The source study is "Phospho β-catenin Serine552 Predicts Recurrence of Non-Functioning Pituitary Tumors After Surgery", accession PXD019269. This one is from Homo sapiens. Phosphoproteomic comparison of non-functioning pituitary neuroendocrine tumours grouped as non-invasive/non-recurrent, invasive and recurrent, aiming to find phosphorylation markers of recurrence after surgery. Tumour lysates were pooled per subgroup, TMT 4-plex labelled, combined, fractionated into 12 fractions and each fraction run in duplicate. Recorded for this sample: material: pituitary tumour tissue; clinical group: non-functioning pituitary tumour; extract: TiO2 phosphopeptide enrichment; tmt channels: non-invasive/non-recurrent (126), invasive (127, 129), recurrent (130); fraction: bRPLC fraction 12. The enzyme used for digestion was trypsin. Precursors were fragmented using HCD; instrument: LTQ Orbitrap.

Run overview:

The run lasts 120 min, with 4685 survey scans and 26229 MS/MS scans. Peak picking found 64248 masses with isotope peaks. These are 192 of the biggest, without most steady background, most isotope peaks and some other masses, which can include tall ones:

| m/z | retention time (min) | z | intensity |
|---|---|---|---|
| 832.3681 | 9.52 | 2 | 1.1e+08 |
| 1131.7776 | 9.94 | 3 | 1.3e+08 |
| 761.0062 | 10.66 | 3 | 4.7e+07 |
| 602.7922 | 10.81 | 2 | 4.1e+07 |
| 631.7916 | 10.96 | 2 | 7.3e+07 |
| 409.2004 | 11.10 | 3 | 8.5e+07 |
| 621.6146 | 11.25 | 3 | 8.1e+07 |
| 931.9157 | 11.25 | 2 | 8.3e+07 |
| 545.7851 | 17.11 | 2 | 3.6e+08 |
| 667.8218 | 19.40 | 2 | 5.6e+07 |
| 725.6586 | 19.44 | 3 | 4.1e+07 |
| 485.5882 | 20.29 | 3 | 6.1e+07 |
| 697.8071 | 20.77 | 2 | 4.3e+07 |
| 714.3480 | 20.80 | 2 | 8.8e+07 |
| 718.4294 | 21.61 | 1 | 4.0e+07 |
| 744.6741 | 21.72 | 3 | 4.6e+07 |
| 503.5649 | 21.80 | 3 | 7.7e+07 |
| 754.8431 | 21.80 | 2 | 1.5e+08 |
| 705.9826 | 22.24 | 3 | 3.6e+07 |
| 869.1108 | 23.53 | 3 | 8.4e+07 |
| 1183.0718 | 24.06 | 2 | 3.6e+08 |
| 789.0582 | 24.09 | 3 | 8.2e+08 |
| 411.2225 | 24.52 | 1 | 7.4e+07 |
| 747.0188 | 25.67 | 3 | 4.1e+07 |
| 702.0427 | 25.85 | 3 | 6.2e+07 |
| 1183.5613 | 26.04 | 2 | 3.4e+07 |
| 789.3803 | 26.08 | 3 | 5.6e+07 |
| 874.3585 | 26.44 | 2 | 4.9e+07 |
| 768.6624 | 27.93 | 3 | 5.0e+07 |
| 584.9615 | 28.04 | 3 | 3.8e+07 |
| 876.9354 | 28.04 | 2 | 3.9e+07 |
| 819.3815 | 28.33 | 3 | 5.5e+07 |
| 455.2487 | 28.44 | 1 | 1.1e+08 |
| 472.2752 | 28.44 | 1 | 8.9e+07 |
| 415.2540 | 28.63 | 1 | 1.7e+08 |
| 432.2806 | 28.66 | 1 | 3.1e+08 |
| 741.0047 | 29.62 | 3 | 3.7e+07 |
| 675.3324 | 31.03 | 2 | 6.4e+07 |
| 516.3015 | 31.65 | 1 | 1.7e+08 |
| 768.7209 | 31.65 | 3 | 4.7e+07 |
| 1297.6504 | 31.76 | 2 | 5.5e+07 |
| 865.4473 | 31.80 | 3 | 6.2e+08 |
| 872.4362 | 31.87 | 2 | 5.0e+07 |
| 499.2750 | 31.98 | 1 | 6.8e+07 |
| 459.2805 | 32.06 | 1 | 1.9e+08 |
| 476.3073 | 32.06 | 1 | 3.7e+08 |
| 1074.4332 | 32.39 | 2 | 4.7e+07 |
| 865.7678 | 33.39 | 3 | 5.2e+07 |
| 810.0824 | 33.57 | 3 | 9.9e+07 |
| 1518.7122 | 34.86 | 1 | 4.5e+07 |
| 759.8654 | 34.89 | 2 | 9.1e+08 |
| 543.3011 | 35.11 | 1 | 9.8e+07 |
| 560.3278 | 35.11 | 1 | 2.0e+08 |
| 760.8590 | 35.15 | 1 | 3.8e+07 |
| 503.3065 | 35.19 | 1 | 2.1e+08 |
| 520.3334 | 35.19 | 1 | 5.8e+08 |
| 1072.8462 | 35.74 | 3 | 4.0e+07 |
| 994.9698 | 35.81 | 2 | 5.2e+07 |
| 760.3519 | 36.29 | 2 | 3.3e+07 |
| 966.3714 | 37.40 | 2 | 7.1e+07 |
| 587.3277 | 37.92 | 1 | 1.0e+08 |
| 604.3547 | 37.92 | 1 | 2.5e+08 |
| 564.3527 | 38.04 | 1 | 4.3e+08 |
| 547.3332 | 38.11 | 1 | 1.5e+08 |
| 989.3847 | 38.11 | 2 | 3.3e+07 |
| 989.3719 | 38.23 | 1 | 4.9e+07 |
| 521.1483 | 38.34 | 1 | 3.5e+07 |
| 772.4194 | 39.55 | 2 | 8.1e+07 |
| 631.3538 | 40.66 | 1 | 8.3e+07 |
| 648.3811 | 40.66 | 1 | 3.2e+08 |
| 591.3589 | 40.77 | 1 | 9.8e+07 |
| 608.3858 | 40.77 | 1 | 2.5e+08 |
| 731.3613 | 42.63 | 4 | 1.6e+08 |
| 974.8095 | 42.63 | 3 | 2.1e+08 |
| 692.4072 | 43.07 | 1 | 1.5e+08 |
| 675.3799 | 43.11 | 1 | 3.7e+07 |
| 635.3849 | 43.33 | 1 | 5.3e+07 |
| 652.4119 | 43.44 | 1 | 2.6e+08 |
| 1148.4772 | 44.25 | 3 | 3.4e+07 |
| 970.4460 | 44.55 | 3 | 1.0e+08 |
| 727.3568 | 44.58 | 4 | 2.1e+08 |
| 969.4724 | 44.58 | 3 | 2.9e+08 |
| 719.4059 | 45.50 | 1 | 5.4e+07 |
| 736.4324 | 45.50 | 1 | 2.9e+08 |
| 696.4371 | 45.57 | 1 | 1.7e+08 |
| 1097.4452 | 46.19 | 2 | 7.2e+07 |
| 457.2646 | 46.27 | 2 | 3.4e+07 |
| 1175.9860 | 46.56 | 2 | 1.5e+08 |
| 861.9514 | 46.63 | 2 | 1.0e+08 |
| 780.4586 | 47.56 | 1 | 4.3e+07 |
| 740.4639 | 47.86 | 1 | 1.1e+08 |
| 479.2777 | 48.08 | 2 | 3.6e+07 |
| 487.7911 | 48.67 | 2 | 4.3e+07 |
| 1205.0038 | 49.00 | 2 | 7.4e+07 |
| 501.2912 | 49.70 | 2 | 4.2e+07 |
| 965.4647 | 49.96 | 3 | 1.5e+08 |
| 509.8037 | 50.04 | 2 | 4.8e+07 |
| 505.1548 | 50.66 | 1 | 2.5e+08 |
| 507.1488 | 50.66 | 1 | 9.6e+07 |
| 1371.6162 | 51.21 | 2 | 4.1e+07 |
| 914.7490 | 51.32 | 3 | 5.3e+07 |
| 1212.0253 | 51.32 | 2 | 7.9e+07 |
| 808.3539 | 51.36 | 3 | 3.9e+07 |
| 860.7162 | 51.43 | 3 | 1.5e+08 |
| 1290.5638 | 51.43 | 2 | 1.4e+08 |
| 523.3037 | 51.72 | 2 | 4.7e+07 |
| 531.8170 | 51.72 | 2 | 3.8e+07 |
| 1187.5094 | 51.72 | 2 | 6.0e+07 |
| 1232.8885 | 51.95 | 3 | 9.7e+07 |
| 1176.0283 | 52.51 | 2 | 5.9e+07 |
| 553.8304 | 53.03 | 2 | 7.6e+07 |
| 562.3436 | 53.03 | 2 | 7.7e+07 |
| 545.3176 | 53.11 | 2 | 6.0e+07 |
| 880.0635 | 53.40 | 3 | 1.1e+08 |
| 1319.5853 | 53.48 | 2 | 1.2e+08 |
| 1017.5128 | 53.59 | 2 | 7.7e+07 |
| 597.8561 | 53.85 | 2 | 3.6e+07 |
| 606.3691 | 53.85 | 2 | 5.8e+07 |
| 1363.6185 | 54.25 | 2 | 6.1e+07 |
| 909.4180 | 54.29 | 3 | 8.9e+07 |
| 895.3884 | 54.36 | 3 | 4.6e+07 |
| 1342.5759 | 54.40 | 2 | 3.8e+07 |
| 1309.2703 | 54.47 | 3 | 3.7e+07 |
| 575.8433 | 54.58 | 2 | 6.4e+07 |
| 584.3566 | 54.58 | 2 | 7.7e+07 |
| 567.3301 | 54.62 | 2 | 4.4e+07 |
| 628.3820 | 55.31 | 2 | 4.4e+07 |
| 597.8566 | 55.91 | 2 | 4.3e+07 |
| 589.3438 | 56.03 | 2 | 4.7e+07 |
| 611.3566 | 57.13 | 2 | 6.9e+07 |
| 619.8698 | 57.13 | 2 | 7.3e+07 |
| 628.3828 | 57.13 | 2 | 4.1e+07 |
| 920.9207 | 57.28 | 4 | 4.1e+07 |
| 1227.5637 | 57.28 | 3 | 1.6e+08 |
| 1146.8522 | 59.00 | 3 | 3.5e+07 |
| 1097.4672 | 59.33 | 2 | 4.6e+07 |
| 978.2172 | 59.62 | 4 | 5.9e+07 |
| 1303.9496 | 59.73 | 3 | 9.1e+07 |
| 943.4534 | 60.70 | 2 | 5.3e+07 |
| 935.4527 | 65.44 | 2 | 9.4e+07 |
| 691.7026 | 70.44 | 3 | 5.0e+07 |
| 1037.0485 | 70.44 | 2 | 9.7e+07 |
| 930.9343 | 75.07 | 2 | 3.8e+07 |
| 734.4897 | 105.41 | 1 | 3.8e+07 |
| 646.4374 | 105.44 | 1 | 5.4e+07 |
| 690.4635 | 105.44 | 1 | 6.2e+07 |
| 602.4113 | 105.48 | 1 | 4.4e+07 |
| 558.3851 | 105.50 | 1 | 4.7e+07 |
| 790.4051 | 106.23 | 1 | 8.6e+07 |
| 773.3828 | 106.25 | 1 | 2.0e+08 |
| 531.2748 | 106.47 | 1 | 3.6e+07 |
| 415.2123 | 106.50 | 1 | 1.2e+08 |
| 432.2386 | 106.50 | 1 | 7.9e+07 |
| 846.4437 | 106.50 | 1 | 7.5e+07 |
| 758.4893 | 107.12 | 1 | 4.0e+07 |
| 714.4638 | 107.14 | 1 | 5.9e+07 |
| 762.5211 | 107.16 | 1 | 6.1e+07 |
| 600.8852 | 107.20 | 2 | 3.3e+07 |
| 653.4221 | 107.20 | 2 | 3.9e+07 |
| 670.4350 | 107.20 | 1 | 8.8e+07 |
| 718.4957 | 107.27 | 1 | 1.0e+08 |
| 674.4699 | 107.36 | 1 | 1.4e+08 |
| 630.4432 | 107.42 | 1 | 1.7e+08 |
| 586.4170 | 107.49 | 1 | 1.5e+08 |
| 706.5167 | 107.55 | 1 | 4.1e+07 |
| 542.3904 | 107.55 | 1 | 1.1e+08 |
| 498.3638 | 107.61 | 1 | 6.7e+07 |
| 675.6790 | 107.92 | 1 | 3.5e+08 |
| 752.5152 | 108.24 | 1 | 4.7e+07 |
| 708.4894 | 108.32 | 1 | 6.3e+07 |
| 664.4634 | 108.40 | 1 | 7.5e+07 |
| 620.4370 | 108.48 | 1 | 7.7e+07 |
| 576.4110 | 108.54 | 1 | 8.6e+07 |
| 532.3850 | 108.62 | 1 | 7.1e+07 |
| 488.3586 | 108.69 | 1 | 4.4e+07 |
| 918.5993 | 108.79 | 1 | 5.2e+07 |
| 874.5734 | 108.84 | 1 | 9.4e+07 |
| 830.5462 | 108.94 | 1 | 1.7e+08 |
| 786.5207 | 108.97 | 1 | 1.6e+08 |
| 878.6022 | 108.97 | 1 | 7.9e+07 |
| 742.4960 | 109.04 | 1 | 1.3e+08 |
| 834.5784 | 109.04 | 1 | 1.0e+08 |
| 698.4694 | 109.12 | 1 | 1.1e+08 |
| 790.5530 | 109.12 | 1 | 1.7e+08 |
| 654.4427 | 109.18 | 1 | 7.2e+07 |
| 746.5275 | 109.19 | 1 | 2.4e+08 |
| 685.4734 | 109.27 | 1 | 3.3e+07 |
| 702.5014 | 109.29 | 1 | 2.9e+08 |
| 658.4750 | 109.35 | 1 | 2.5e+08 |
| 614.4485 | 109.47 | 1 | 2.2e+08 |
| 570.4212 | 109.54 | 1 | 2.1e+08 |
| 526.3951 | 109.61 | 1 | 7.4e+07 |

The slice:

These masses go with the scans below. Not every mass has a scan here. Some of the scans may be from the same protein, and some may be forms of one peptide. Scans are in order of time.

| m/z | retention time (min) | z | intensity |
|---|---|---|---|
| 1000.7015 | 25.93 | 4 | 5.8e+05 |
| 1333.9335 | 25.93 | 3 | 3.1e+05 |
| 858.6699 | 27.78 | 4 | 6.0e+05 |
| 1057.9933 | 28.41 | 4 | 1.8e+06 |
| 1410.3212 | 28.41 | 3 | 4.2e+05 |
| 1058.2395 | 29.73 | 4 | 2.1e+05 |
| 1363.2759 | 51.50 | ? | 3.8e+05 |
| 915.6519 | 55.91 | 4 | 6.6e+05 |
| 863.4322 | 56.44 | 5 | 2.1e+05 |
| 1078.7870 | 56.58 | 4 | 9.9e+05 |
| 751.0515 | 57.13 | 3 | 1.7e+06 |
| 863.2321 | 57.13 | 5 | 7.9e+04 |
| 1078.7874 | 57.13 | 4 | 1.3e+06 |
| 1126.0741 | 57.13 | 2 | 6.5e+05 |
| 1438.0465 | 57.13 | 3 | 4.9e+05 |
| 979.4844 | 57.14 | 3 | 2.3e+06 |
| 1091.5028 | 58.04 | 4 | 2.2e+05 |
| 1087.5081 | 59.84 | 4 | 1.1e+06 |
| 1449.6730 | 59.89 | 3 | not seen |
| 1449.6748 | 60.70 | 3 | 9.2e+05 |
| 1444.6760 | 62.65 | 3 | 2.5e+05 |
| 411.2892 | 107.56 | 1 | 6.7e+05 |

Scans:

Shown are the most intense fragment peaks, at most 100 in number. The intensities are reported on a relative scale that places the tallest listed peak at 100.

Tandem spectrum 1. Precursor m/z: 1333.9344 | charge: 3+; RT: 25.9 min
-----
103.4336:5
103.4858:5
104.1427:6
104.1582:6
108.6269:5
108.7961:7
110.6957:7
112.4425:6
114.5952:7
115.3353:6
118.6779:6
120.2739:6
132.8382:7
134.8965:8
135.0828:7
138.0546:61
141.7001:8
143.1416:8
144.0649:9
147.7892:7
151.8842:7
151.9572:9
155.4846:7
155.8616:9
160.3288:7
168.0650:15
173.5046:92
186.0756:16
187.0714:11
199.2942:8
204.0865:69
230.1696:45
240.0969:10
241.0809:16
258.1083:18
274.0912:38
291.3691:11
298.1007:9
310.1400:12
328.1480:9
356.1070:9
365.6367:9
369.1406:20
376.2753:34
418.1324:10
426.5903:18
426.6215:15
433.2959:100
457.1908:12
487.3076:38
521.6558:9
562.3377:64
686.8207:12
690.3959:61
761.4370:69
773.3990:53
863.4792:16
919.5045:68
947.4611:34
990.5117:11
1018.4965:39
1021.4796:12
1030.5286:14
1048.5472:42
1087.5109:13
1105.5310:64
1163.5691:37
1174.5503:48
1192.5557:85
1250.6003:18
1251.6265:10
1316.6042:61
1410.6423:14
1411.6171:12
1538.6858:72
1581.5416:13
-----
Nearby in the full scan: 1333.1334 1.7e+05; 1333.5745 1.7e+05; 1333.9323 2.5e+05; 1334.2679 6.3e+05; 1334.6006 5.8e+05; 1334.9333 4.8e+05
Ranking: {"K(tmt)EGGGDSSASSPTEEEQEQGEIGAC(cam)SDEGTAQEGK(tmt)": "99%"}
Annotated peaks: 187.07 = internal EG | 230.17 = intact tag | 240.10 = internal EQ-H2O | 258.11 = internal EQ | 310.14 = internal PTE-H2O | 328.15 = internal PTE | 376.28 = y1 | 433.30 = y2 | 457.19 = internal PTEE | 487.31 = b2 | 562.34 = y3 | 686.82 = b13-H2O²⁺ | 690.40 = y4 | 761.44 = y5 | 773.40 = b6 | 919.50 = y7 | 947.46 = b8 | 1018.50 = b9 | 1030.53 = y8-H2O | 1048.55 = y8 | 1087.51 = b10-H2O | 1105.53 = b10 | 1163.57 = y9 | 1174.55 = b11-H2O | 1192.56 = b11 | 1250.60 = y10 | 1410.64 = y11 | 1538.69 = y13

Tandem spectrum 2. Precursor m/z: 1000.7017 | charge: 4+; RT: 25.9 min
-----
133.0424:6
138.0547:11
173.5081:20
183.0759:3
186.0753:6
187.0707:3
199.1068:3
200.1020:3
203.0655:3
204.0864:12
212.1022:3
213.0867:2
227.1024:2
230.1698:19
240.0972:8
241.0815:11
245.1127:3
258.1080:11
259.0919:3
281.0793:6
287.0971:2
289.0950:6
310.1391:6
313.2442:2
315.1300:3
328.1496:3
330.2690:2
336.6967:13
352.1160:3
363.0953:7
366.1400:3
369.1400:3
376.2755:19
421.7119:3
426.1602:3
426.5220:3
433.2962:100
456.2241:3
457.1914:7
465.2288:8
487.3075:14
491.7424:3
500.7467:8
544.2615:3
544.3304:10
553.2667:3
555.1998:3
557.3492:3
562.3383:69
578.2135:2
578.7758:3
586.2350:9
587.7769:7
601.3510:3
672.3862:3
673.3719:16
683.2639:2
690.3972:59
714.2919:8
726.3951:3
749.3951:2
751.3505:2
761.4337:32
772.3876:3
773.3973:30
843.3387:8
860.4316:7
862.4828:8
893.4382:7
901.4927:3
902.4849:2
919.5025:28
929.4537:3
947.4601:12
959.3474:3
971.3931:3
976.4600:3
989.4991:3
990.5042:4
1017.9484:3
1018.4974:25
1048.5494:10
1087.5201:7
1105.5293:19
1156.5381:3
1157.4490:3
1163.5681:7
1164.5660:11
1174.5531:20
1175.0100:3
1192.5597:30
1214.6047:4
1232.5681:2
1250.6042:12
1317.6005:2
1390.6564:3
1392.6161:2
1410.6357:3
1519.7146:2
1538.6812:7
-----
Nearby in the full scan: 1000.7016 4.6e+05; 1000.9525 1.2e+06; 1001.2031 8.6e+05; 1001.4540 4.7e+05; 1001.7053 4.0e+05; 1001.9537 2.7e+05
Same neutral mass as scan 1, at another charge and at about the same time. Recurring here: that scan's y4, y5, y7, y8, y9, y10, y11 and y13.
Ranking: {"K(tmt)EGGGDSSASSPTEEEQEQGEIGAC(cam)SDEGTAQEGK(tmt)": "99%"}
Annotated peaks: 133.04 = immonium C(cam) | 187.07 = internal EG | 199.11 = internal PT | 200.10 = internal AQ | 203.07 = internal DS | 230.17 = intact tag | 240.10 = internal EQ-H2O | 241.08 = internal EE-H2O | 258.11 = internal EQ | 259.09 = internal EE | 287.10 = internal GGGD | 289.10 = internal GAC(cam) | 310.14 = internal PTE-H2O | 315.13 = internal EQG | 328.15 = internal PTE | 330.27 = a1 | 336.70 = y4-H2O²⁺ | 363.10 = internal C(cam)SD | 376.28 = y1 | 421.71 = b7-H2O²⁺ | 433.30 = y2 | 457.19 = internal PTEE | 465.23 = b8-H2O²⁺ | 487.31 = b2 | 500.75 = b9-H2O²⁺ | 544.26 = b10-H2O²⁺ | 544.33 = b3 | 553.27 = b10²⁺ | 562.34 = y3 | 586.24 = internal PTEEE | 587.78 = b11-H2O²⁺ | 601.35 = b4 | 672.39 = y4-H2O | 673.37 = y4-NH3 | 690.40 = y4 | 714.29 = internal PTEEEQ | 751.35 = b14-H2O²⁺ | 761.43 = y5 | 773.40 = b6 | 860.43 = b7 | 862.48 = y6 | 901.49 = y7-H2O | 902.48 = y7-NH3 | 919.50 = y7 | 929.45 = b8-H2O | 947.46 = b8 | 990.50 = a9 | 1017.95 = b18²⁺ | 1018.50 = b9 | 1048.55 = y8 | 1087.52 = b10-H2O | 1105.53 = b10 | 1163.57 = y9 | 1164.57 = a11 | 1174.55 = b11-H2O | 1175.01 = b21²⁺ | 1192.56 = b11 | 1250.60 = y10 | 1390.66 = b13 | 1392.62 = y11-H2O | 1410.64 = y11 | 1519.71 = b14 | 1538.68 = y13

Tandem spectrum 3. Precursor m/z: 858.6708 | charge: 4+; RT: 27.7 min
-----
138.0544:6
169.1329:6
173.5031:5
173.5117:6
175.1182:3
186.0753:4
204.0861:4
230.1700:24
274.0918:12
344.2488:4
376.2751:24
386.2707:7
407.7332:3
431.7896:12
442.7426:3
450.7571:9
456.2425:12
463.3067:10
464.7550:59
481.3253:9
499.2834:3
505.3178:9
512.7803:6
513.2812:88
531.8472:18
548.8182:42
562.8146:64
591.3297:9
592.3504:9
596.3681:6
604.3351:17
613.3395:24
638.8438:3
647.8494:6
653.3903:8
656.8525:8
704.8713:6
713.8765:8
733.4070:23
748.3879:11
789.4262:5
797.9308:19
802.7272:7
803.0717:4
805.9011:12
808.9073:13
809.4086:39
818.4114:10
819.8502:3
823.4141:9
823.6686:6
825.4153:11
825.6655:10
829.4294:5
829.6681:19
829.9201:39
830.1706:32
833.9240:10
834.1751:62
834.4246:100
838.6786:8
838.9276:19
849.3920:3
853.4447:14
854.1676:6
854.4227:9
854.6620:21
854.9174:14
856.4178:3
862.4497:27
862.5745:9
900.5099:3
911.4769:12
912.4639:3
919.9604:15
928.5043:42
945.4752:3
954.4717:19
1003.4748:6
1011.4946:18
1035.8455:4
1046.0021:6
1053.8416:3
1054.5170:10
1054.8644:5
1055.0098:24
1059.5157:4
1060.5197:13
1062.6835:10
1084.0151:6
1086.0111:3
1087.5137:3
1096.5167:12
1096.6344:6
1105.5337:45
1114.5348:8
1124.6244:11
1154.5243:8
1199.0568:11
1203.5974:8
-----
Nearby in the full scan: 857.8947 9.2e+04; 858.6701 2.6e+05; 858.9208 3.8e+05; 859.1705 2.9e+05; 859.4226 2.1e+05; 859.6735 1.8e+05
Ranking: {"(tmt)-RPTETNPVTSNS(ph)DEEC(cam)NETVK(tmt)EK(tmt)": "80%", "(tmt)-RPTETNPVTS(ph)NSDEEC(cam)NETVK(tmt)EK(tmt)": "15%"}
Annotated peaks, taking the likeliest candidate: 230.17 = intact tag | 376.28 = y1 | 386.27 = b1 | 407.73 = b5²⁺ | 431.79 = y3²⁺ | 456.24 = b6-NH3²⁺ | 464.76 = b6²⁺ | 481.33 = y4²⁺ | 505.32 = y2 | 513.28 = b7²⁺ | 531.85 = y5²⁺ | 562.81 = b8²⁺ | 596.37 = y6²⁺ | 604.34 = b9-H2O²⁺ | 613.34 = b9²⁺ | 647.85 = b10-H2O²⁺ | 653.39 = y7²⁺ | 656.85 = b10²⁺ | 704.87 = b11-H2O²⁺ | 713.88 = b11²⁺ | 733.41 = y8²⁺ | 748.39 = b12-H3PO4²⁺ | 797.93 = y9²⁺ | 805.90 = b13-H3PO4²⁺ | 834.18 = precursor-H3PO4⁴⁺ | 834.42 = precursor-H3PO4⁴⁺ iso1 | 853.44 = y10-H2O²⁺ | 854.17 = precursor-H2O⁴⁺ | 854.42 = precursor-H2O⁴⁺ iso1 | 862.45 = y10²⁺ | 862.57 = y3 | 900.51 = a6 | 911.48 = b6-NH3 | 919.96 = y11²⁺ | 928.50 = b6 | 954.47 = y12-H3PO4²⁺ | 1011.49 = y13-H3PO4²⁺ | 1055.01 = y14-H3PO4²⁺ | 1062.68 = y5 | 1096.63 = a8 | 1105.53 = y15-H3PO4²⁺ | 1124.62 = b8 | 1154.52 = y15²⁺ | 1203.60 = y17-H3PO4²⁺

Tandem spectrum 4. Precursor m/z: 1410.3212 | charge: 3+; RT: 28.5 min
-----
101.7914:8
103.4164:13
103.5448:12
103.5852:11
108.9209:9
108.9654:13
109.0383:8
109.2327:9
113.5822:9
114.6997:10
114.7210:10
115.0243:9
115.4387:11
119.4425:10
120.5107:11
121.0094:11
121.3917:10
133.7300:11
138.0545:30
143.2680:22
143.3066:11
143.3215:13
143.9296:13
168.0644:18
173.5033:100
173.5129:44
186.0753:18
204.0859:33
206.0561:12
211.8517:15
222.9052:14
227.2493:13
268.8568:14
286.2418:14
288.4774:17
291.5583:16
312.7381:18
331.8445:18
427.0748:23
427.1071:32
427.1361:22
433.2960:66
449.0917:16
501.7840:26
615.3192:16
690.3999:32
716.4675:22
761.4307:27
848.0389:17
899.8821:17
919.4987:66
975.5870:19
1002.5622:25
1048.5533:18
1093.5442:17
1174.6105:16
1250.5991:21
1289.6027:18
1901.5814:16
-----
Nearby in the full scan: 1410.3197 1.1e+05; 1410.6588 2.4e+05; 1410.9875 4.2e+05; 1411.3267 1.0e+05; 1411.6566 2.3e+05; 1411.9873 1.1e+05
Against scan 1, the neutral mass is about 229.16 Da heavier. The peaks in common include that scan's y2, y4, y5, y7, y8 and y10. Shifted by that mass: scan 1's b2 to 716.47, b6 to 1002.56.
Ranking: {"(tmt)-K(tmt)EGGGDSSASSPTEEEQEQGEIGAC(cam)SDEGTAQEGK(tmt)": "90%"}
Annotated peaks: 433.30 = y2 | 501.78 = b6²⁺ | 615.32 = b9-H2O²⁺ | 690.40 = y4 | 716.47 = b2 | 761.43 = y5 | 919.50 = y7 | 1002.56 = b6 | 1048.55 = y8 | 1250.60 = y10 | 1289.60 = b21²⁺

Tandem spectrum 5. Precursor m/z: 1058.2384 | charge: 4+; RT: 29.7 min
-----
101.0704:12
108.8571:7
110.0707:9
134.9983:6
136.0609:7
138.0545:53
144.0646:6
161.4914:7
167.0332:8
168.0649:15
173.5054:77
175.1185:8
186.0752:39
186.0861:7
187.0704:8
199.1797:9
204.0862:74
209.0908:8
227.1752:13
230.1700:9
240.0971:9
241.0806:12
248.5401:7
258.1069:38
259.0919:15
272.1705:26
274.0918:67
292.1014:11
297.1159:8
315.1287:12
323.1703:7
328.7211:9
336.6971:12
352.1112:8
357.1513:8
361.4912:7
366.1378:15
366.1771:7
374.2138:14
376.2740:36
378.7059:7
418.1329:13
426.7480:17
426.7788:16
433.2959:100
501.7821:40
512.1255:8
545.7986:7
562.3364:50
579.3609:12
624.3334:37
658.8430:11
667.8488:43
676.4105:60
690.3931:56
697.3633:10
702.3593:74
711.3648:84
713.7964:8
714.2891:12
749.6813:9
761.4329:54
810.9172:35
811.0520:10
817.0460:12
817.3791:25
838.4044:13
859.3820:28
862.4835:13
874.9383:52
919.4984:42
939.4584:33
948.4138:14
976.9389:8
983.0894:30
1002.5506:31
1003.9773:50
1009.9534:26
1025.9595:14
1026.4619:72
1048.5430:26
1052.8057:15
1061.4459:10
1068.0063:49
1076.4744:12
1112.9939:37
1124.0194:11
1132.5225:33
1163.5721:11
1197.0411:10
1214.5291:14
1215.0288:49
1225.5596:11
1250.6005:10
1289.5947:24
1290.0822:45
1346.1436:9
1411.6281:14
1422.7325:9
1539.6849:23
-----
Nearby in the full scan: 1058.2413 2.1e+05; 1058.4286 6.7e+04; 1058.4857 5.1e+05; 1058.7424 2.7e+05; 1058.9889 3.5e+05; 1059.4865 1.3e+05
Relative to scan 4, this peptide measures about 0.98 Da heavier. Shared peaks include scan 4's b6, b6²⁺, y2, y4, y5, y7, y8 and y10. Moved by the same mass, divided by the ion's charge: scan 4's b21²⁺ to 1290.08.
Ranking: {"(tmt)-K(tmt)EGGGDSSASSPTEEEQEQ(deam)GEIGAC(cam)SDEGTAQEGK(tmt)": "85%", "none of these": "15%"}
Annotated peaks: 101.07 = immonium Q | 187.07 = internal EG | 230.17 = intact tag | 240.10 = internal EQ-H2O | 241.08 = internal EE-H2O | 258.11 = internal EQ | 259.09 = internal EE | 297.12 = internal QEG-H2O | 315.13 = internal QEG | 336.70 = y4-H2O²⁺ | 376.27 = y1 | 433.30 = y2 | 501.78 = b6²⁺ | 562.34 = y3 | 624.33 = b9²⁺ | 658.84 = b10-H2O²⁺ | 667.85 = b10²⁺ | 690.39 = y4 | 702.36 = b11-H2O²⁺ | 711.36 = b11²⁺ | 714.29 = internal PTEEEQ | 761.43 = y5 | 817.38 = y14-H2O²⁺ | 862.48 = y6 | 874.94 = b14²⁺ | 919.50 = y7 | 939.46 = b15²⁺ | 1002.55 = b6 | 1003.98 = b16²⁺ | 1048.54 = y8 | 1068.01 = b17²⁺ | 1124.02 = b18-NH3²⁺ | 1132.52 = b18²⁺ | 1163.57 = y9 | 1197.04 = b19²⁺ | 1225.56 = b20²⁺ | 1250.60 = y10 | 1290.08 = b21²⁺

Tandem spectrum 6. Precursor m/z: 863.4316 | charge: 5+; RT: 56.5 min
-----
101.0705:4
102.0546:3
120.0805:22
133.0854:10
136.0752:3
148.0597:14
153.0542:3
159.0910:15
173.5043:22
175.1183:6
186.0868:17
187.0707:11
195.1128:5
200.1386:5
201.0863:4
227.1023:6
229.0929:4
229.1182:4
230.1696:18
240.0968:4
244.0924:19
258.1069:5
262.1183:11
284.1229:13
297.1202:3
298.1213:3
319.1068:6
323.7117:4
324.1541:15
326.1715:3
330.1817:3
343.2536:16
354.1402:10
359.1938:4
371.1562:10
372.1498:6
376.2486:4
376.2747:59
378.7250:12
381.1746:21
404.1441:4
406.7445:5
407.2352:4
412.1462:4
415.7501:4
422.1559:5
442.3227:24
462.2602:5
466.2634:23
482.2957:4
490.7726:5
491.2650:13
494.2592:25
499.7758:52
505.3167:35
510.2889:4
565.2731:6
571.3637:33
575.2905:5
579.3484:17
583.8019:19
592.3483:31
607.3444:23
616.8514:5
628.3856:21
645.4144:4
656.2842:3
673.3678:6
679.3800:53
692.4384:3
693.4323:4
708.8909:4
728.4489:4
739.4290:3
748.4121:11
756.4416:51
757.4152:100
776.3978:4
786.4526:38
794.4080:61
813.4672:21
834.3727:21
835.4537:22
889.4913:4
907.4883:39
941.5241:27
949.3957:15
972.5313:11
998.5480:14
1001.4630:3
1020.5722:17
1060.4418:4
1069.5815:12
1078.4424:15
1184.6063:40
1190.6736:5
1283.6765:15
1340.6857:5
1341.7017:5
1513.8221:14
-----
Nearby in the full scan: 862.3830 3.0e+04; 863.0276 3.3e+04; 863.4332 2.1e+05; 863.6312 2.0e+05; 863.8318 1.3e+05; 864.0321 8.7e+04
Ranking: {"(tmt)-IVEGQGQGADVGPSADEVNNNTC(cam)SAVPPEGLLLDSSEK(tmt) at M+1": "95%"}
Annotated peaks: 101.07 = immonium Q | 102.05 = immonium E | 186.09 = internal GQ | 187.07 = internal EG | 195.11 = internal PP | 227.10 = internal PE | 229.09 = internal NN | 229.12 = internal VE | 230.17 = intact tag | 244.09 = internal GAD | 284.12 = internal PEG | 319.11 = internal C(cam)SA | 324.15 = internal PPE | 343.25 = b1 | 371.16 = internal PSAD | 372.15 = internal EGQG | 376.27 = y1 | 381.17 = internal PPEG | 442.32 = b2 | 494.26 = internal PPEGL | 505.32 = y2 | 510.29 = internal PEGLL | 571.36 = b3 | 592.35 = y3 | 607.34 = internal PPEGLL | 628.39 = b4 | 679.38 = y4 | 708.89 = y11²⁺ | 728.45 = a5 | 748.41 = y12-H2O²⁺ | 756.44 = b5 | 757.42 = y12²⁺ | 776.40 = y5-H2O | 794.41 = y5 | 813.47 = b6 | 907.49 = y6 | 941.52 = b7 | 998.55 = b8 | 1020.57 = y7 | 1069.58 = b9 | 1184.61 = b10 | 1190.67 = y9 | 1283.68 = b11 | 1340.69 = b12 | 1513.82 = y12

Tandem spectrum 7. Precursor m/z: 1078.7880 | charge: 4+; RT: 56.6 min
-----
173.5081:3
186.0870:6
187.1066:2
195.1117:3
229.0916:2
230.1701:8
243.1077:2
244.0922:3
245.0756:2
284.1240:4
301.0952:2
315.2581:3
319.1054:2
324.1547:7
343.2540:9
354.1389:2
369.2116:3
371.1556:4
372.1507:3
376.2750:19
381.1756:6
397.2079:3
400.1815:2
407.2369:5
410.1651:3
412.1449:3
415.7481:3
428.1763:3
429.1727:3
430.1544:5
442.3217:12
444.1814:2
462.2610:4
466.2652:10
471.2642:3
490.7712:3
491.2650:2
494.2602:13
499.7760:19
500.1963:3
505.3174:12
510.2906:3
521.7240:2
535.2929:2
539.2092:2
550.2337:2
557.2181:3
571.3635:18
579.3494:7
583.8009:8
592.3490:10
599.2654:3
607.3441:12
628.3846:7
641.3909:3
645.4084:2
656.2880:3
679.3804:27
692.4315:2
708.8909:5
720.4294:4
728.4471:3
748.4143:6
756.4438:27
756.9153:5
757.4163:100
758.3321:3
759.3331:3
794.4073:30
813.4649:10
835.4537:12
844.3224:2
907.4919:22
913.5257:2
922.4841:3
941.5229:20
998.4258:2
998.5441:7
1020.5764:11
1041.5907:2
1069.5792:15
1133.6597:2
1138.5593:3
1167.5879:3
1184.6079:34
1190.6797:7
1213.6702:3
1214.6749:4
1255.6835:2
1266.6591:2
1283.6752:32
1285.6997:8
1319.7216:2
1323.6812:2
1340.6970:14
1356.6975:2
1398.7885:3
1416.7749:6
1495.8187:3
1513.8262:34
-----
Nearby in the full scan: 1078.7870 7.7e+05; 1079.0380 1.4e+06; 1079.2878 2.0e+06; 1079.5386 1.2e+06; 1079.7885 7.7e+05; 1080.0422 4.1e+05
Ranking: {"(tmt)-IVEGQGQGADVGPSADEVNNNTC(cam)SAVPPEGLLLDSSEK(tmt)": "99%"}
Annotated peaks: 186.09 = internal GQ | 195.11 = internal PP | 229.09 = internal NN | 230.17 = intact tag | 243.11 = internal GQG | 244.09 = internal GAD | 245.08 = internal DE | 284.12 = internal PEG | 301.10 = internal C(cam)SA-H2O | 315.26 = a1 | 319.11 = internal C(cam)SA | 324.15 = internal PPE | 343.25 = b1 | 371.16 = internal PSAD | 372.15 = internal EGQG | 376.28 = y1 | 381.18 = internal PPEG | 397.21 = internal PEGL | 442.32 = b2 | 444.18 = internal NNNT | 494.26 = internal PPEGL | 500.20 = internal PSADE | 505.32 = y2 | 510.29 = internal PEGLL | 571.36 = b3 | 592.35 = y3 | 599.27 = internal PSADEV | 607.34 = internal PPEGLL | 628.38 = b4 | 679.38 = y4 | 708.89 = y11²⁺ | 728.45 = a5 | 748.41 = y12-H2O²⁺ | 756.44 = b5 | 757.42 = y12²⁺ | 794.41 = y5 | 813.46 = b6 | 907.49 = y6 | 913.53 = a7 | 941.52 = b7 | 998.54 = b8 | 1020.58 = y7 | 1041.59 = a9 | 1069.58 = b9 | 1133.66 = y8 | 1167.59 = b10-NH3 | 1184.61 = b10 | 1190.68 = y9 | 1255.68 = a11 | 1266.66 = b11-NH3 | 1283.68 = b11 | 1319.72 = y10 | 1323.68 = b12-NH3 | 1340.70 = b12 | 1416.77 = y11 | 1495.82 = y12-H2O | 1513.83 = y12

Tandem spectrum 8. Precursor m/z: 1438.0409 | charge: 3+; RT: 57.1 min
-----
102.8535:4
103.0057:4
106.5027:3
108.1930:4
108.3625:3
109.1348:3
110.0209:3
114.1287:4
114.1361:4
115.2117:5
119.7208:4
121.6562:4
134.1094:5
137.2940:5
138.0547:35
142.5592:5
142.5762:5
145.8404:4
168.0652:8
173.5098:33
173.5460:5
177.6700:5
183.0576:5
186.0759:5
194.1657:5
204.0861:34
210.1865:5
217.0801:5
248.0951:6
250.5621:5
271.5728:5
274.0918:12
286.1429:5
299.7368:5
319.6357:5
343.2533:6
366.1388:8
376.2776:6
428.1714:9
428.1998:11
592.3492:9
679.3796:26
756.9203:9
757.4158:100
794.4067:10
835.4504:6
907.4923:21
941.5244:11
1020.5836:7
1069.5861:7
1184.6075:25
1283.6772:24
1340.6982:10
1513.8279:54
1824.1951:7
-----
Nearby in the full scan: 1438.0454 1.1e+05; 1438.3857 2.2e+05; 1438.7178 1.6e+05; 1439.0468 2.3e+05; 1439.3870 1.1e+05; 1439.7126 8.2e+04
Same neutral mass as scan 7, in a different charge state and at about the same time. Shared peaks include scan 7's y1, y3, y4, y5, y6, y7, y12 and y12²⁺.
Ranking: {"(tmt)-IVEGQGQGADVGPSADEVNNNTC(cam)SAVPPEGLLLDSSEK(tmt)": "90%"}
Annotated peaks: 217.08 = internal SE | 343.25 = b1 | 376.28 = y1 | 592.35 = y3 | 679.38 = y4 | 757.42 = y12²⁺ | 794.41 = y5 | 907.49 = y6 | 941.52 = b7 | 1020.58 = y7 | 1069.59 = b9 | 1184.61 = b10 | 1283.68 = b11 | 1340.70 = b12 | 1513.83 = y12

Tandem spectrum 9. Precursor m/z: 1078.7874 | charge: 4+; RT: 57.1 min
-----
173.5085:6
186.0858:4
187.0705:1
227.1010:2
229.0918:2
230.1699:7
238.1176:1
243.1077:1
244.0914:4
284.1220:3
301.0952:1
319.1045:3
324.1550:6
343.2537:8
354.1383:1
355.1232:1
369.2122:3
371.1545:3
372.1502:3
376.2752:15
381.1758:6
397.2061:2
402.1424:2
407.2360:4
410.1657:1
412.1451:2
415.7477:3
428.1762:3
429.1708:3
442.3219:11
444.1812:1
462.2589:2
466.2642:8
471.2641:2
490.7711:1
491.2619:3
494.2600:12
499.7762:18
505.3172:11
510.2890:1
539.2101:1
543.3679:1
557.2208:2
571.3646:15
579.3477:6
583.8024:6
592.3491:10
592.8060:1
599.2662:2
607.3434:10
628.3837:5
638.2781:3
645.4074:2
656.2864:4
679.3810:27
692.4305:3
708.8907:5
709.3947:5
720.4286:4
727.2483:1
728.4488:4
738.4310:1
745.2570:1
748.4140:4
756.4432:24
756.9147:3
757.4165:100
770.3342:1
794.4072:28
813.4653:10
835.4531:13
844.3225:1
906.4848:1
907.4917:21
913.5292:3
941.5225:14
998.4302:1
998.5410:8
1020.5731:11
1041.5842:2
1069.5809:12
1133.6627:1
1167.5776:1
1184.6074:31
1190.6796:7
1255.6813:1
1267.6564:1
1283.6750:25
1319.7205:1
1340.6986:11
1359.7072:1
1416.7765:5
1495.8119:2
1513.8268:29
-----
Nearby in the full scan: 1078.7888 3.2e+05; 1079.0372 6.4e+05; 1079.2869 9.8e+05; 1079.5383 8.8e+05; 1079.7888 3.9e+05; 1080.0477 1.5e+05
Same precursor as scan 7. Shared peaks include scan 7's y7, y8, y9, y10, y11, y11²⁺, y12 and y12²⁺.
Ranking: {"(tmt)-IVEGQGQGADVGPSADEVNNNTC(cam)SAVPPEGLLLDSSEK(tmt)": "99%"}
Annotated peaks: 186.09 = internal GQ | 187.07 = internal EG | 227.10 = internal PE | 229.09 = internal NN | 230.17 = intact tag | 243.11 = internal GQG | 244.09 = internal GAD | 284.12 = internal PEG | 301.10 = internal C(cam)SA-H2O | 319.10 = internal C(cam)SA | 324.16 = internal PPE | 343.25 = b1 | 371.15 = internal PSAD | 372.15 = internal EGQG | 376.28 = y1 | 381.18 = internal PPEG | 397.21 = internal PEGL | 442.32 = b2 | 444.18 = internal NNNT | 494.26 = internal PPEGL | 505.32 = y2 | 510.29 = internal PEGLL | 543.37 = a3 | 571.36 = b3 | 592.35 = y3 | 599.27 = internal PSADEV | 607.34 = internal PPEGLL | 628.38 = b4 | 679.38 = y4 | 708.89 = y11²⁺ | 709.39 = y11²⁺ iso1 | 728.45 = a5 | 738.43 = b5-H2O | 748.41 = y12-H2O²⁺ | 756.44 = b5 | 757.42 = y12²⁺ | 794.41 = y5 | 813.47 = b6 | 907.49 = y6 | 913.53 = a7 | 941.52 = b7 | 998.54 = b8 | 1020.57 = y7 | 1041.58 = a9 | 1069.58 = b9 | 1133.66 = y8 | 1167.58 = b10-NH3 | 1184.61 = b10 | 1190.68 = y9 | 1255.68 = a11 | 1283.68 = b11 | 1319.72 = y10 | 1340.70 = b12 | 1416.78 = y11 | 1495.81 = y12-H2O | 1513.83 = y12

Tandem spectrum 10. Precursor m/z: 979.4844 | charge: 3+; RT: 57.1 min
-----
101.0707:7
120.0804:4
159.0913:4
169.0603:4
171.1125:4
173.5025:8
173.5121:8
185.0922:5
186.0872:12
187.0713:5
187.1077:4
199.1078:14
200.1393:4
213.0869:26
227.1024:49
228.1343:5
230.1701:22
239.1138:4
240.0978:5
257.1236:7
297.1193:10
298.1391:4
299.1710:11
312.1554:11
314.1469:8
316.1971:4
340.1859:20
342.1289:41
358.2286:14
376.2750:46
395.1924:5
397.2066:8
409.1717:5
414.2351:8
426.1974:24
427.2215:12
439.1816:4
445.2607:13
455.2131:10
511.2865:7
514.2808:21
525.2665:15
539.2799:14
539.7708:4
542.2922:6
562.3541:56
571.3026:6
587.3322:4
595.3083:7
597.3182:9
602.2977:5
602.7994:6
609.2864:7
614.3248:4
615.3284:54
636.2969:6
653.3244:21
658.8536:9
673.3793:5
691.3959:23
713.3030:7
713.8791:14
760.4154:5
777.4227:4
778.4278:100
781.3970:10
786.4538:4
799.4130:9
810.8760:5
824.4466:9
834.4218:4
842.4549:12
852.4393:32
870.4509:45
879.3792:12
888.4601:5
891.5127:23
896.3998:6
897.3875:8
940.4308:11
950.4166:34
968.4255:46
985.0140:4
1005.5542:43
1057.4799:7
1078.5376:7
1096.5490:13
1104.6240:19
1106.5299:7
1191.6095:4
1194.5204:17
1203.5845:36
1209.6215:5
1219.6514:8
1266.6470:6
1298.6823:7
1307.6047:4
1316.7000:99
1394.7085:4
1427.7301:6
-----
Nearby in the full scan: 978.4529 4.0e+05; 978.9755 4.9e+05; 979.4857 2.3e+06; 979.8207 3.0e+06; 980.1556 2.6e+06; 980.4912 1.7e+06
Ranking: {"(tmt)-QSS(ph)TPSAPELGQQPDVNISEWK(tmt)": "65%", "(tmt)-QSST(ph)PSAPELGQQPDVNISEWK(tmt)": "30%"}
Annotated peaks, taking the likeliest candidate: 101.07 = immonium Q | 159.09 = immonium W | 171.11 = internal LG | 185.09 = internal PS | 186.09 = internal GQ | 199.11 = internal TP | 200.14 = internal NI-CO | 213.09 = internal PD | 227.10 = internal PE | 228.13 = internal NI | 230.17 = intact tag | 257.12 = internal QQ | 298.14 = internal APE | 299.17 = internal LGQ | 312.16 = internal PDV | 314.15 = internal GQQ | 340.19 = internal PEL | 358.23 = b1 | 376.28 = y1 | 397.21 = internal PELG | 414.24 = internal VNIS | 426.20 = internal PDVN | 445.26 = b2 | 514.28 = b3-H3PO4 | 525.27 = internal PELGQ | 539.28 = internal PDVNI | 562.35 = y2 | 595.31 = internal PSAPEL | 615.33 = b4-H3PO4 | 653.32 = internal PELGQQ | 658.85 = y9²⁺ | 673.38 = y3-H2O | 691.40 = y3 | 713.30 = b4 | 713.88 = y10-H2O²⁺ | 760.42 = y4-H2O | 778.43 = y4 | 799.41 = b6-H3PO4 | 870.45 = b7-H3PO4 | 879.38 = b6-H2O | 891.51 = y5 | 897.39 = b6 | 940.43 = a7 | 950.42 = b7-H2O | 968.43 = b7 | 985.01 = y15²⁺ | 1005.55 = y6 | 1096.55 = b9-H3PO4 | 1104.62 = y7 | 1194.52 = b9 | 1209.62 = b10-H3PO4 | 1219.65 = y8 | 1266.65 = b11-H3PO4 | 1298.68 = y9-H2O | 1307.60 = b10 | 1316.70 = y9 | 1394.71 = b12-H3PO4 | 1427.73 = y10-NH3

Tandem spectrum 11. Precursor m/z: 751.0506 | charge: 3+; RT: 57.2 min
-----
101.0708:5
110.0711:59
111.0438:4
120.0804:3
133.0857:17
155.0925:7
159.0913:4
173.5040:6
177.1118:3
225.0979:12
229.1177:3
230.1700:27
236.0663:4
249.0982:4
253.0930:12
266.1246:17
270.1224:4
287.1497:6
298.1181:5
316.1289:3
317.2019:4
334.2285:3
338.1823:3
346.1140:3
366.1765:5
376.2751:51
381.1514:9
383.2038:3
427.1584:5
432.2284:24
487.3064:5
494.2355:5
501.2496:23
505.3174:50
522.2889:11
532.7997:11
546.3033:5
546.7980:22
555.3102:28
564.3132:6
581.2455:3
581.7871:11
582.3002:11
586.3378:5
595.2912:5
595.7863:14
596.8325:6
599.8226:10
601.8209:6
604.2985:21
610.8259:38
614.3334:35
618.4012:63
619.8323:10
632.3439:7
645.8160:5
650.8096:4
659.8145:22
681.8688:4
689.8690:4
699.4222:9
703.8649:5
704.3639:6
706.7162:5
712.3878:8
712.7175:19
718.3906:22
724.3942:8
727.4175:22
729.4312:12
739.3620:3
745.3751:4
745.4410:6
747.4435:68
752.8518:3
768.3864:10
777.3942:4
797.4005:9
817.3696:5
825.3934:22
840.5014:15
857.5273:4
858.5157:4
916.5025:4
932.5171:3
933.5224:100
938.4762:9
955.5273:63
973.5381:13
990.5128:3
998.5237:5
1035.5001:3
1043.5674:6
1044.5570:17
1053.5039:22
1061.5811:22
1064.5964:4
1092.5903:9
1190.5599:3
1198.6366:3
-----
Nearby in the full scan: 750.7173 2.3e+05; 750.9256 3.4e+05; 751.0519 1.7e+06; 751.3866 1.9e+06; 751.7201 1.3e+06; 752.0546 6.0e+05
Ranking: {"(tmt)-SDS(ph)LILDHQWELEK(tmt)": "99%"}
Annotated peaks: 101.07 = immonium Q | 110.07 = immonium H | 159.09 = immonium W | 225.10 = internal DH-CO | 229.12 = internal LD | 230.17 = intact tag | 253.09 = internal DH | 266.12 = internal HQ | 298.12 = internal WE-H2O | 316.13 = internal WE | 317.20 = b1 | 366.18 = internal LDH | 376.28 = y1 | 381.15 = internal DHQ | 432.23 = b2 | 487.31 = y2-H2O | 494.24 = internal LDHQ | 501.25 = b3-H3PO4 | 505.32 = y2 | 522.29 = y6-H2O²⁺ | 546.80 = b8-H3PO4²⁺ | 581.25 = internal HQWE | 595.79 = b8²⁺ | 599.82 = y7²⁺ | 610.83 = b9-H3PO4²⁺ | 614.33 = b4-H3PO4 | 618.40 = y3 | 650.81 = b9-H2O²⁺ | 659.81 = b9²⁺ | 703.86 = b10-H3PO4²⁺ | 704.36 = b10-H3PO4²⁺ iso1 | 718.39 = precursor-H3PO4³⁺ | 727.42 = b5-H3PO4 | 729.43 = y4-H2O | 745.38 = precursor-NH3³⁺ | 747.44 = y4 | 752.85 = b10²⁺ | 768.39 = b11-H3PO4²⁺ | 797.40 = a5 | 817.37 = b11²⁺ | 825.39 = b5 | 840.50 = b6-H3PO4 | 916.50 = y5-NH3 | 933.52 = y5 | 938.48 = b6 | 955.53 = b7-H3PO4 | 1035.50 = b7-H2O | 1043.57 = y6-H2O | 1044.56 = y6-NH3 | 1053.50 = b7 | 1061.58 = y6 | 1092.59 = b8-H3PO4 | 1190.56 = b8 | 1198.64 = y7

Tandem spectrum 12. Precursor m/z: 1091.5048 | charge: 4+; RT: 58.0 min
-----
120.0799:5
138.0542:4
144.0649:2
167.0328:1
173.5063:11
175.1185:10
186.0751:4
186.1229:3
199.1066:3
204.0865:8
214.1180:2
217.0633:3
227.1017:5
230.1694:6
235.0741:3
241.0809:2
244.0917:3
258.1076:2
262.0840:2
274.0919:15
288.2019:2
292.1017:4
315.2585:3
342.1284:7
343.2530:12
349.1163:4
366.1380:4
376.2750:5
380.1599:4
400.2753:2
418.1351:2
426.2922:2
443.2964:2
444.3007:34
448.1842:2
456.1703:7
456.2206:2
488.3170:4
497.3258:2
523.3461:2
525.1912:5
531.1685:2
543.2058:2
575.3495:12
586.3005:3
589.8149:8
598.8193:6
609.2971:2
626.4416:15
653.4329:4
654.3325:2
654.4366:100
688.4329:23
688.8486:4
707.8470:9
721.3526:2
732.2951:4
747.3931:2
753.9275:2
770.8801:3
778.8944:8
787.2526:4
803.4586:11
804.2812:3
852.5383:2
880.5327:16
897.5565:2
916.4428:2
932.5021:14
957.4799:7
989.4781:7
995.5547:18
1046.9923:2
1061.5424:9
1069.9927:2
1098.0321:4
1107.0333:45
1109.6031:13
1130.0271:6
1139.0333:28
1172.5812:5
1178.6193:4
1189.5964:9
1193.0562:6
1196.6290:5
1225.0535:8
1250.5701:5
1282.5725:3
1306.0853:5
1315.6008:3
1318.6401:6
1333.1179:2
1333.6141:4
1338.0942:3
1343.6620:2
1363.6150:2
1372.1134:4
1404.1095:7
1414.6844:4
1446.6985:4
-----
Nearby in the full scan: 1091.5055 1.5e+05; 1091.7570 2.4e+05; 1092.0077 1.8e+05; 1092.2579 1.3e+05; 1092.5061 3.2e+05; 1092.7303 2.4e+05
Ranking: {"(tmt)-LTPLPEDNSM(ox)NVDQDGDPSDRM(ox)EVQEQEEDISSLIR": "99%"}
Annotated peaks: 175.12 = y1 | 186.12 = internal NV-CO | 199.11 = internal TP | 214.12 = internal NV | 217.06 = internal SM(ox)-H2O | 227.10 = internal PE | 230.17 = intact tag | 235.07 = internal SM(ox) | 244.09 = internal DQ | 258.11 = internal QE | 262.08 = internal M(ox)N | 288.20 = y2 | 315.26 = a1 | 342.13 = internal PED | 343.25 = b1 | 349.12 = internal NSM(ox) | 426.29 = b2-H2O | 444.30 = b2 | 448.18 = internal SM(ox)NV | 456.17 = internal PEDN | 456.22 = internal PSDR | 488.32 = y4 | 523.35 = b3-H2O | 543.21 = internal PEDNS | 575.35 = y5 | 586.30 = y10-H2O²⁺ | 626.44 = a4 | 654.44 = b4 | 688.43 = y6 | 732.30 = internal PSDRM(ox)E | 803.46 = y7 | 852.54 = a6 | 880.53 = b6 | 932.50 = y8 | 957.48 = y16-CH4SO²⁺ | 989.48 = y16²⁺ | 995.55 = b7 | 1046.99 = y17²⁺ | 1061.54 = y9 | 1107.03 = y19-CH4SO²⁺ | 1109.60 = b8 | 1130.03 = y19-H2O²⁺ | 1139.03 = y19²⁺ | 1172.58 = y10-NH3 | 1178.62 = b9-H2O | 1189.60 = y10 | 1193.06 = y21-CH4SO²⁺ | 1196.63 = b9 | 1225.05 = y21²⁺ | 1250.57 = y22-CH4SO²⁺ | 1282.57 = y22²⁺ | 1318.64 = y11 | 1338.09 = y23-NH3²⁺ | 1343.66 = b10 | 1372.11 = y24-CH4SO²⁺ | 1404.11 = y24²⁺ | 1446.70 = y12

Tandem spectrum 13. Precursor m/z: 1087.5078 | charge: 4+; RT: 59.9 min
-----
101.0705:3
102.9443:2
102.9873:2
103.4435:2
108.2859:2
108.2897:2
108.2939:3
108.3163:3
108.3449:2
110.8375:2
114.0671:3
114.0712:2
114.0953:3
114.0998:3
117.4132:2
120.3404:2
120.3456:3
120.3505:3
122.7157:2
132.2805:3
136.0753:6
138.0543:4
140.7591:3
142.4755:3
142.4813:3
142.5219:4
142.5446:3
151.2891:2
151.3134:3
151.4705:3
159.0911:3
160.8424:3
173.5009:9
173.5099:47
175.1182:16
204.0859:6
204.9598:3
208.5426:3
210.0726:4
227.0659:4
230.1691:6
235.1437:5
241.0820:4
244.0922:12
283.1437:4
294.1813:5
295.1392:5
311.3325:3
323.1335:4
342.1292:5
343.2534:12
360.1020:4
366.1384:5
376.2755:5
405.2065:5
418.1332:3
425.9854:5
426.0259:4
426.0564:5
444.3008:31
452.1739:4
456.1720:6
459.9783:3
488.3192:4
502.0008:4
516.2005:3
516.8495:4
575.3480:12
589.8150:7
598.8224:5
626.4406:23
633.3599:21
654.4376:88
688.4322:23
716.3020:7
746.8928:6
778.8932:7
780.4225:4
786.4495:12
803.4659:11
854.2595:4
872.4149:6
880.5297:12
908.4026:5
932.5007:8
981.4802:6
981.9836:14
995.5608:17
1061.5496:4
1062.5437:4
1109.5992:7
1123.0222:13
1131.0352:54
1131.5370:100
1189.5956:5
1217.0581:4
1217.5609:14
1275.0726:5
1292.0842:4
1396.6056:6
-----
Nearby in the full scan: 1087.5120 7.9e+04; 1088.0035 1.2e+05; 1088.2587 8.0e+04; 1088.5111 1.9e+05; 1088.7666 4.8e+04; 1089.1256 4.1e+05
Against scan 12, the neutral mass is about 15.99 Da lighter. Recurring here: that scan's y1, y4, y5, y6, y7, y8, y9 and y10. Shifted by that mass, divided by the ion's charge: scan 12's y16²⁺ to 981.48, y19²⁺ to 1131.04, y21²⁺ to 1217.06.
Ranking: {"(tmt)-LTPLPEDNSM(ox)NVDQDGDPSDRMEVQEQEEDISSLIR": "90%"}
Annotated peaks: 101.07 = immonium Q | 175.12 = y1 | 230.17 = intact tag | 342.13 = internal PED | 343.25 = b1 | 444.30 = b2 | 456.17 = internal PEDN | 488.32 = y4 | 575.35 = y5 | 626.44 = a4 | 654.44 = b4 | 688.43 = y6 | 716.30 = internal PSDRME | 803.47 = y7 | 880.53 = b6 | 932.50 = y8 | 981.48 = y16²⁺ | 995.56 = b7 | 1061.55 = y9 | 1062.54 = y9 iso1 | 1109.60 = b8 | 1131.04 = y19²⁺ | 1131.54 = y19²⁺ iso1 | 1189.60 = y10 | 1217.06 = y21²⁺

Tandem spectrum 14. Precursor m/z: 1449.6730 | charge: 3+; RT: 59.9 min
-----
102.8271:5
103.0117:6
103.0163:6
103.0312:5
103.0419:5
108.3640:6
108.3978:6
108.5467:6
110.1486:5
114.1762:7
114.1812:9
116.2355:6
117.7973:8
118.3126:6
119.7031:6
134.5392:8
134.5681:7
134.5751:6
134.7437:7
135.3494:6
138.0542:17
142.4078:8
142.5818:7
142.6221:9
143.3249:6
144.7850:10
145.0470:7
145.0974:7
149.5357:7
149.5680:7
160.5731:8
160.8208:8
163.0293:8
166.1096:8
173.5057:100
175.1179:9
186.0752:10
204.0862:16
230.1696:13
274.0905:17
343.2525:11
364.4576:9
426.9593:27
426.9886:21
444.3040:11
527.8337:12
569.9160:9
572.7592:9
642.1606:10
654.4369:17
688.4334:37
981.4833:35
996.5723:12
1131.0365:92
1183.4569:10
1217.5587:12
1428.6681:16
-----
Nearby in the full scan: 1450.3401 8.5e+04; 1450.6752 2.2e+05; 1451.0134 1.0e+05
The same neutral mass as scan 13, at another charge and at about the same time. Recurring here: scan 13's b1, b2, b4, y1, y6, y16²⁺ and y19²⁺.
Ranking: {"(tmt)-LTPLPEDNSM(ox)NVDQDGDPSDRMEVQEQEEDISSLIR": "60%", "none of these": "40%"}
Annotated peaks: 175.12 = y1 | 230.17 = intact tag | 343.25 = b1 | 444.30 = b2 | 654.44 = b4 | 688.43 = y6 | 981.48 = y16²⁺ | 1131.04 = y19²⁺

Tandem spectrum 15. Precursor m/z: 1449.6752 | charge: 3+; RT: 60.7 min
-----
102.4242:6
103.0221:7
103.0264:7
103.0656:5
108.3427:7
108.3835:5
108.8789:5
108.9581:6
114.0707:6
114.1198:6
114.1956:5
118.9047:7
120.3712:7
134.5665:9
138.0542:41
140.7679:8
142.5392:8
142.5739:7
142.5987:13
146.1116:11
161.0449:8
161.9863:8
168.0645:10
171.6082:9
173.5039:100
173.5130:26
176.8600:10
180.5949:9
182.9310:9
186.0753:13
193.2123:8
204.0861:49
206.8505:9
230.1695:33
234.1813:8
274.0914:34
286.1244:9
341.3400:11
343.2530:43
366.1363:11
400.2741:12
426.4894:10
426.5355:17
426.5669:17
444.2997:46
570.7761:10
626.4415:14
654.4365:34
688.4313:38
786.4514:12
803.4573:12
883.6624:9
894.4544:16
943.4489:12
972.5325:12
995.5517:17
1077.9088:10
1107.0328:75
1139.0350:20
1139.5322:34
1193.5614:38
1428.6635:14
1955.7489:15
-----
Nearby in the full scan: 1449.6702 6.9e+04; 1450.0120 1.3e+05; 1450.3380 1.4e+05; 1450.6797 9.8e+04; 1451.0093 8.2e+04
Same neutral mass as scan 13, at another charge. A modification may sit on another residue here, which would move the fragments between the two sites. Shared peaks include that scan's b1, b2, b4, b7, y6 and y7.
Ranking: {"(tmt)-LTPLPEDNSMNVDQDGDPSDRM(ox)EVQEQEEDISSLIR": "55%", "none of these": "45%"}
Annotated peaks: 230.17 = intact tag | 343.25 = b1 | 444.30 = b2 | 626.44 = a4 | 654.44 = b4 | 688.43 = y6 | 803.46 = y7 | 995.55 = b7 | 1107.03 = y19-CH4SO²⁺ | 1139.04 = y19²⁺ | 1139.53 = y19²⁺ iso1

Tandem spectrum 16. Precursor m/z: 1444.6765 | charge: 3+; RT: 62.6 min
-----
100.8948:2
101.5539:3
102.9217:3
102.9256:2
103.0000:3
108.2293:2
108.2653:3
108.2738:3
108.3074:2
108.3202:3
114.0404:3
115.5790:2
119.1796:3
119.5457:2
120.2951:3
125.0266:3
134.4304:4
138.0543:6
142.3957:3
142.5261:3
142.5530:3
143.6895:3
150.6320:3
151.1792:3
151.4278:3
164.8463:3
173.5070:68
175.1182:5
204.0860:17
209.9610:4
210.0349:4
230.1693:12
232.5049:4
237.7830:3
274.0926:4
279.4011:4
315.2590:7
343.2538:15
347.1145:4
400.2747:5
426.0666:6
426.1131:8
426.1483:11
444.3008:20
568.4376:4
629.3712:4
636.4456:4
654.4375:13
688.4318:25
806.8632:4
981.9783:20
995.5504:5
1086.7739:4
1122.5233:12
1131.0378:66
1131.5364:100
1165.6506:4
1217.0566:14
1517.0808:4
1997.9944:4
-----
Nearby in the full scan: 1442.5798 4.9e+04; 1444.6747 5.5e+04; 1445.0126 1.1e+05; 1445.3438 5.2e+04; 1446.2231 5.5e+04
Ranking: {"(tmt)-LTPLPEDNSMNVDQDGDPSDRMEVQEQEEDISSLIR at M+1": "60%", "none of these": "40%"}
Annotated peaks: 175.12 = y1 | 230.17 = intact tag | 315.26 = a1 | 343.25 = b1 | 444.30 = b2 | 654.44 = b4 | 688.43 = y6 | 995.55 = b7 | 1122.52 = y19-NH3²⁺ | 1131.04 = y19²⁺ | 1131.54 = y19²⁺ iso1 | 1217.06 = y21²⁺

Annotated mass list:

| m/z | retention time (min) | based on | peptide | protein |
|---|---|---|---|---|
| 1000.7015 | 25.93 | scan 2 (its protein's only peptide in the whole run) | K(tmt)EGGGDSSASSPTEEEQEQGEIGAC(cam)SDEGTAQEGK(tmt) | MARCKSL1 (rests on one peptide) |
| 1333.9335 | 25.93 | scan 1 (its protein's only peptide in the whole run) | K(tmt)EGGGDSSASSPTEEEQEQGEIGAC(cam)SDEGTAQEGK(tmt) | MARCKSL1 (rests on one peptide) |
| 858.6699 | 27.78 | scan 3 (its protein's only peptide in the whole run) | (tmt)-RPTETNPVTSNS(ph)DEEC(cam)NETVK(tmt)EK(tmt) (site uncertain) | ATRX (rests on one peptide) |
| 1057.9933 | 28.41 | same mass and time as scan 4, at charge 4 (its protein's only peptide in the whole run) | (tmt)-K(tmt)EGGGDSSASSPTEEEQEQGEIGAC(cam)SDEGTAQEGK(tmt) | MARCKSL1 (rests on one peptide) |
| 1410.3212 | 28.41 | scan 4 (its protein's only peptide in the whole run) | (tmt)-K(tmt)EGGGDSSASSPTEEEQEQGEIGAC(cam)SDEGTAQEGK(tmt) | MARCKSL1 (rests on one peptide) |
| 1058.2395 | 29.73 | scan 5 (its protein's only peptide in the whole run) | (tmt)-K(tmt)EGGGDSSASSPTEEEQEQ(deam)GEIGAC(cam)SDEGTAQEGK(tmt) | MARCKSL1 (rests on one peptide) |
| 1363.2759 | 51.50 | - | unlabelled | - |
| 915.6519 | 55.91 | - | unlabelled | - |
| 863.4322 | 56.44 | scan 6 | (tmt)-IVEGQGQGADVGPSADEVNNNTC(cam)SAVPPEGLLLDSSEK(tmt) at M+1 | KIF1A |
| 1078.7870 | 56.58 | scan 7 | (tmt)-IVEGQGQGADVGPSADEVNNNTC(cam)SAVPPEGLLLDSSEK(tmt) | KIF1A |
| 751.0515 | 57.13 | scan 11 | (tmt)-SDS(ph)LILDHQWELEK(tmt) | KIF1A |
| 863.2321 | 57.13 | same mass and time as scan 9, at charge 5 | (tmt)-IVEGQGQGADVGPSADEVNNNTC(cam)SAVPPEGLLLDSSEK(tmt) | KIF1A |
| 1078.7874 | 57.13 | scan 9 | (tmt)-IVEGQGQGADVGPSADEVNNNTC(cam)SAVPPEGLLLDSSEK(tmt) | KIF1A |
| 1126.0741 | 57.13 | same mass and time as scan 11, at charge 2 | (tmt)-SDS(ph)LILDHQWELEK(tmt) | KIF1A |
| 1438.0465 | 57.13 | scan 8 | (tmt)-IVEGQGQGADVGPSADEVNNNTC(cam)SAVPPEGLLLDSSEK(tmt) | KIF1A |
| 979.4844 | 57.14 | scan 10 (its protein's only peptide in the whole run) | (tmt)-QSS(ph)TPSAPELGQQPDVNISEWK(tmt) (site uncertain) | PHKB (or a close relative) (rests on one peptide) |
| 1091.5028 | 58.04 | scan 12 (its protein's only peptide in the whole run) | (tmt)-LTPLPEDNSM(ox)NVDQDGDPSDRM(ox)EVQEQEEDISSLIR | PRKDC (rests on one peptide) |
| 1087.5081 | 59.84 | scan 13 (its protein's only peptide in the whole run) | (tmt)-LTPLPEDNSM(ox)NVDQDGDPSDRMEVQEQEEDISSLIR | PRKDC (rests on one peptide) |
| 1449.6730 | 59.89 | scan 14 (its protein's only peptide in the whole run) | (tmt)-LTPLPEDNSM(ox)NVDQDGDPSDRMEVQEQEEDISSLIR (uncertain) | PRKDC, if the peptide is right (rests on one peptide) |
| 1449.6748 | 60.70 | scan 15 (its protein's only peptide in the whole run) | (tmt)-LTPLPEDNSMNVDQDGDPSDRM(ox)EVQEQEEDISSLIR (uncertain) | PRKDC, if the peptide is right (rests on one peptide) |
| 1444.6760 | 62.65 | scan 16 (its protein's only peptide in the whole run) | (tmt)-LTPLPEDNSMNVDQDGDPSDRMEVQEQEEDISSLIR at M+1 (uncertain) | PRKDC, if the peptide is right (rests on one peptide) |
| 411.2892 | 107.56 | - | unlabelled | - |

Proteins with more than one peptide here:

- Scans 6, 7, 8, 9 and 11: 2 peptides of Kinesin-like protein KIF1A (KIF1A, Q12756). These scans cover residues 943-980 and 1368-1381 of its 1690 residues.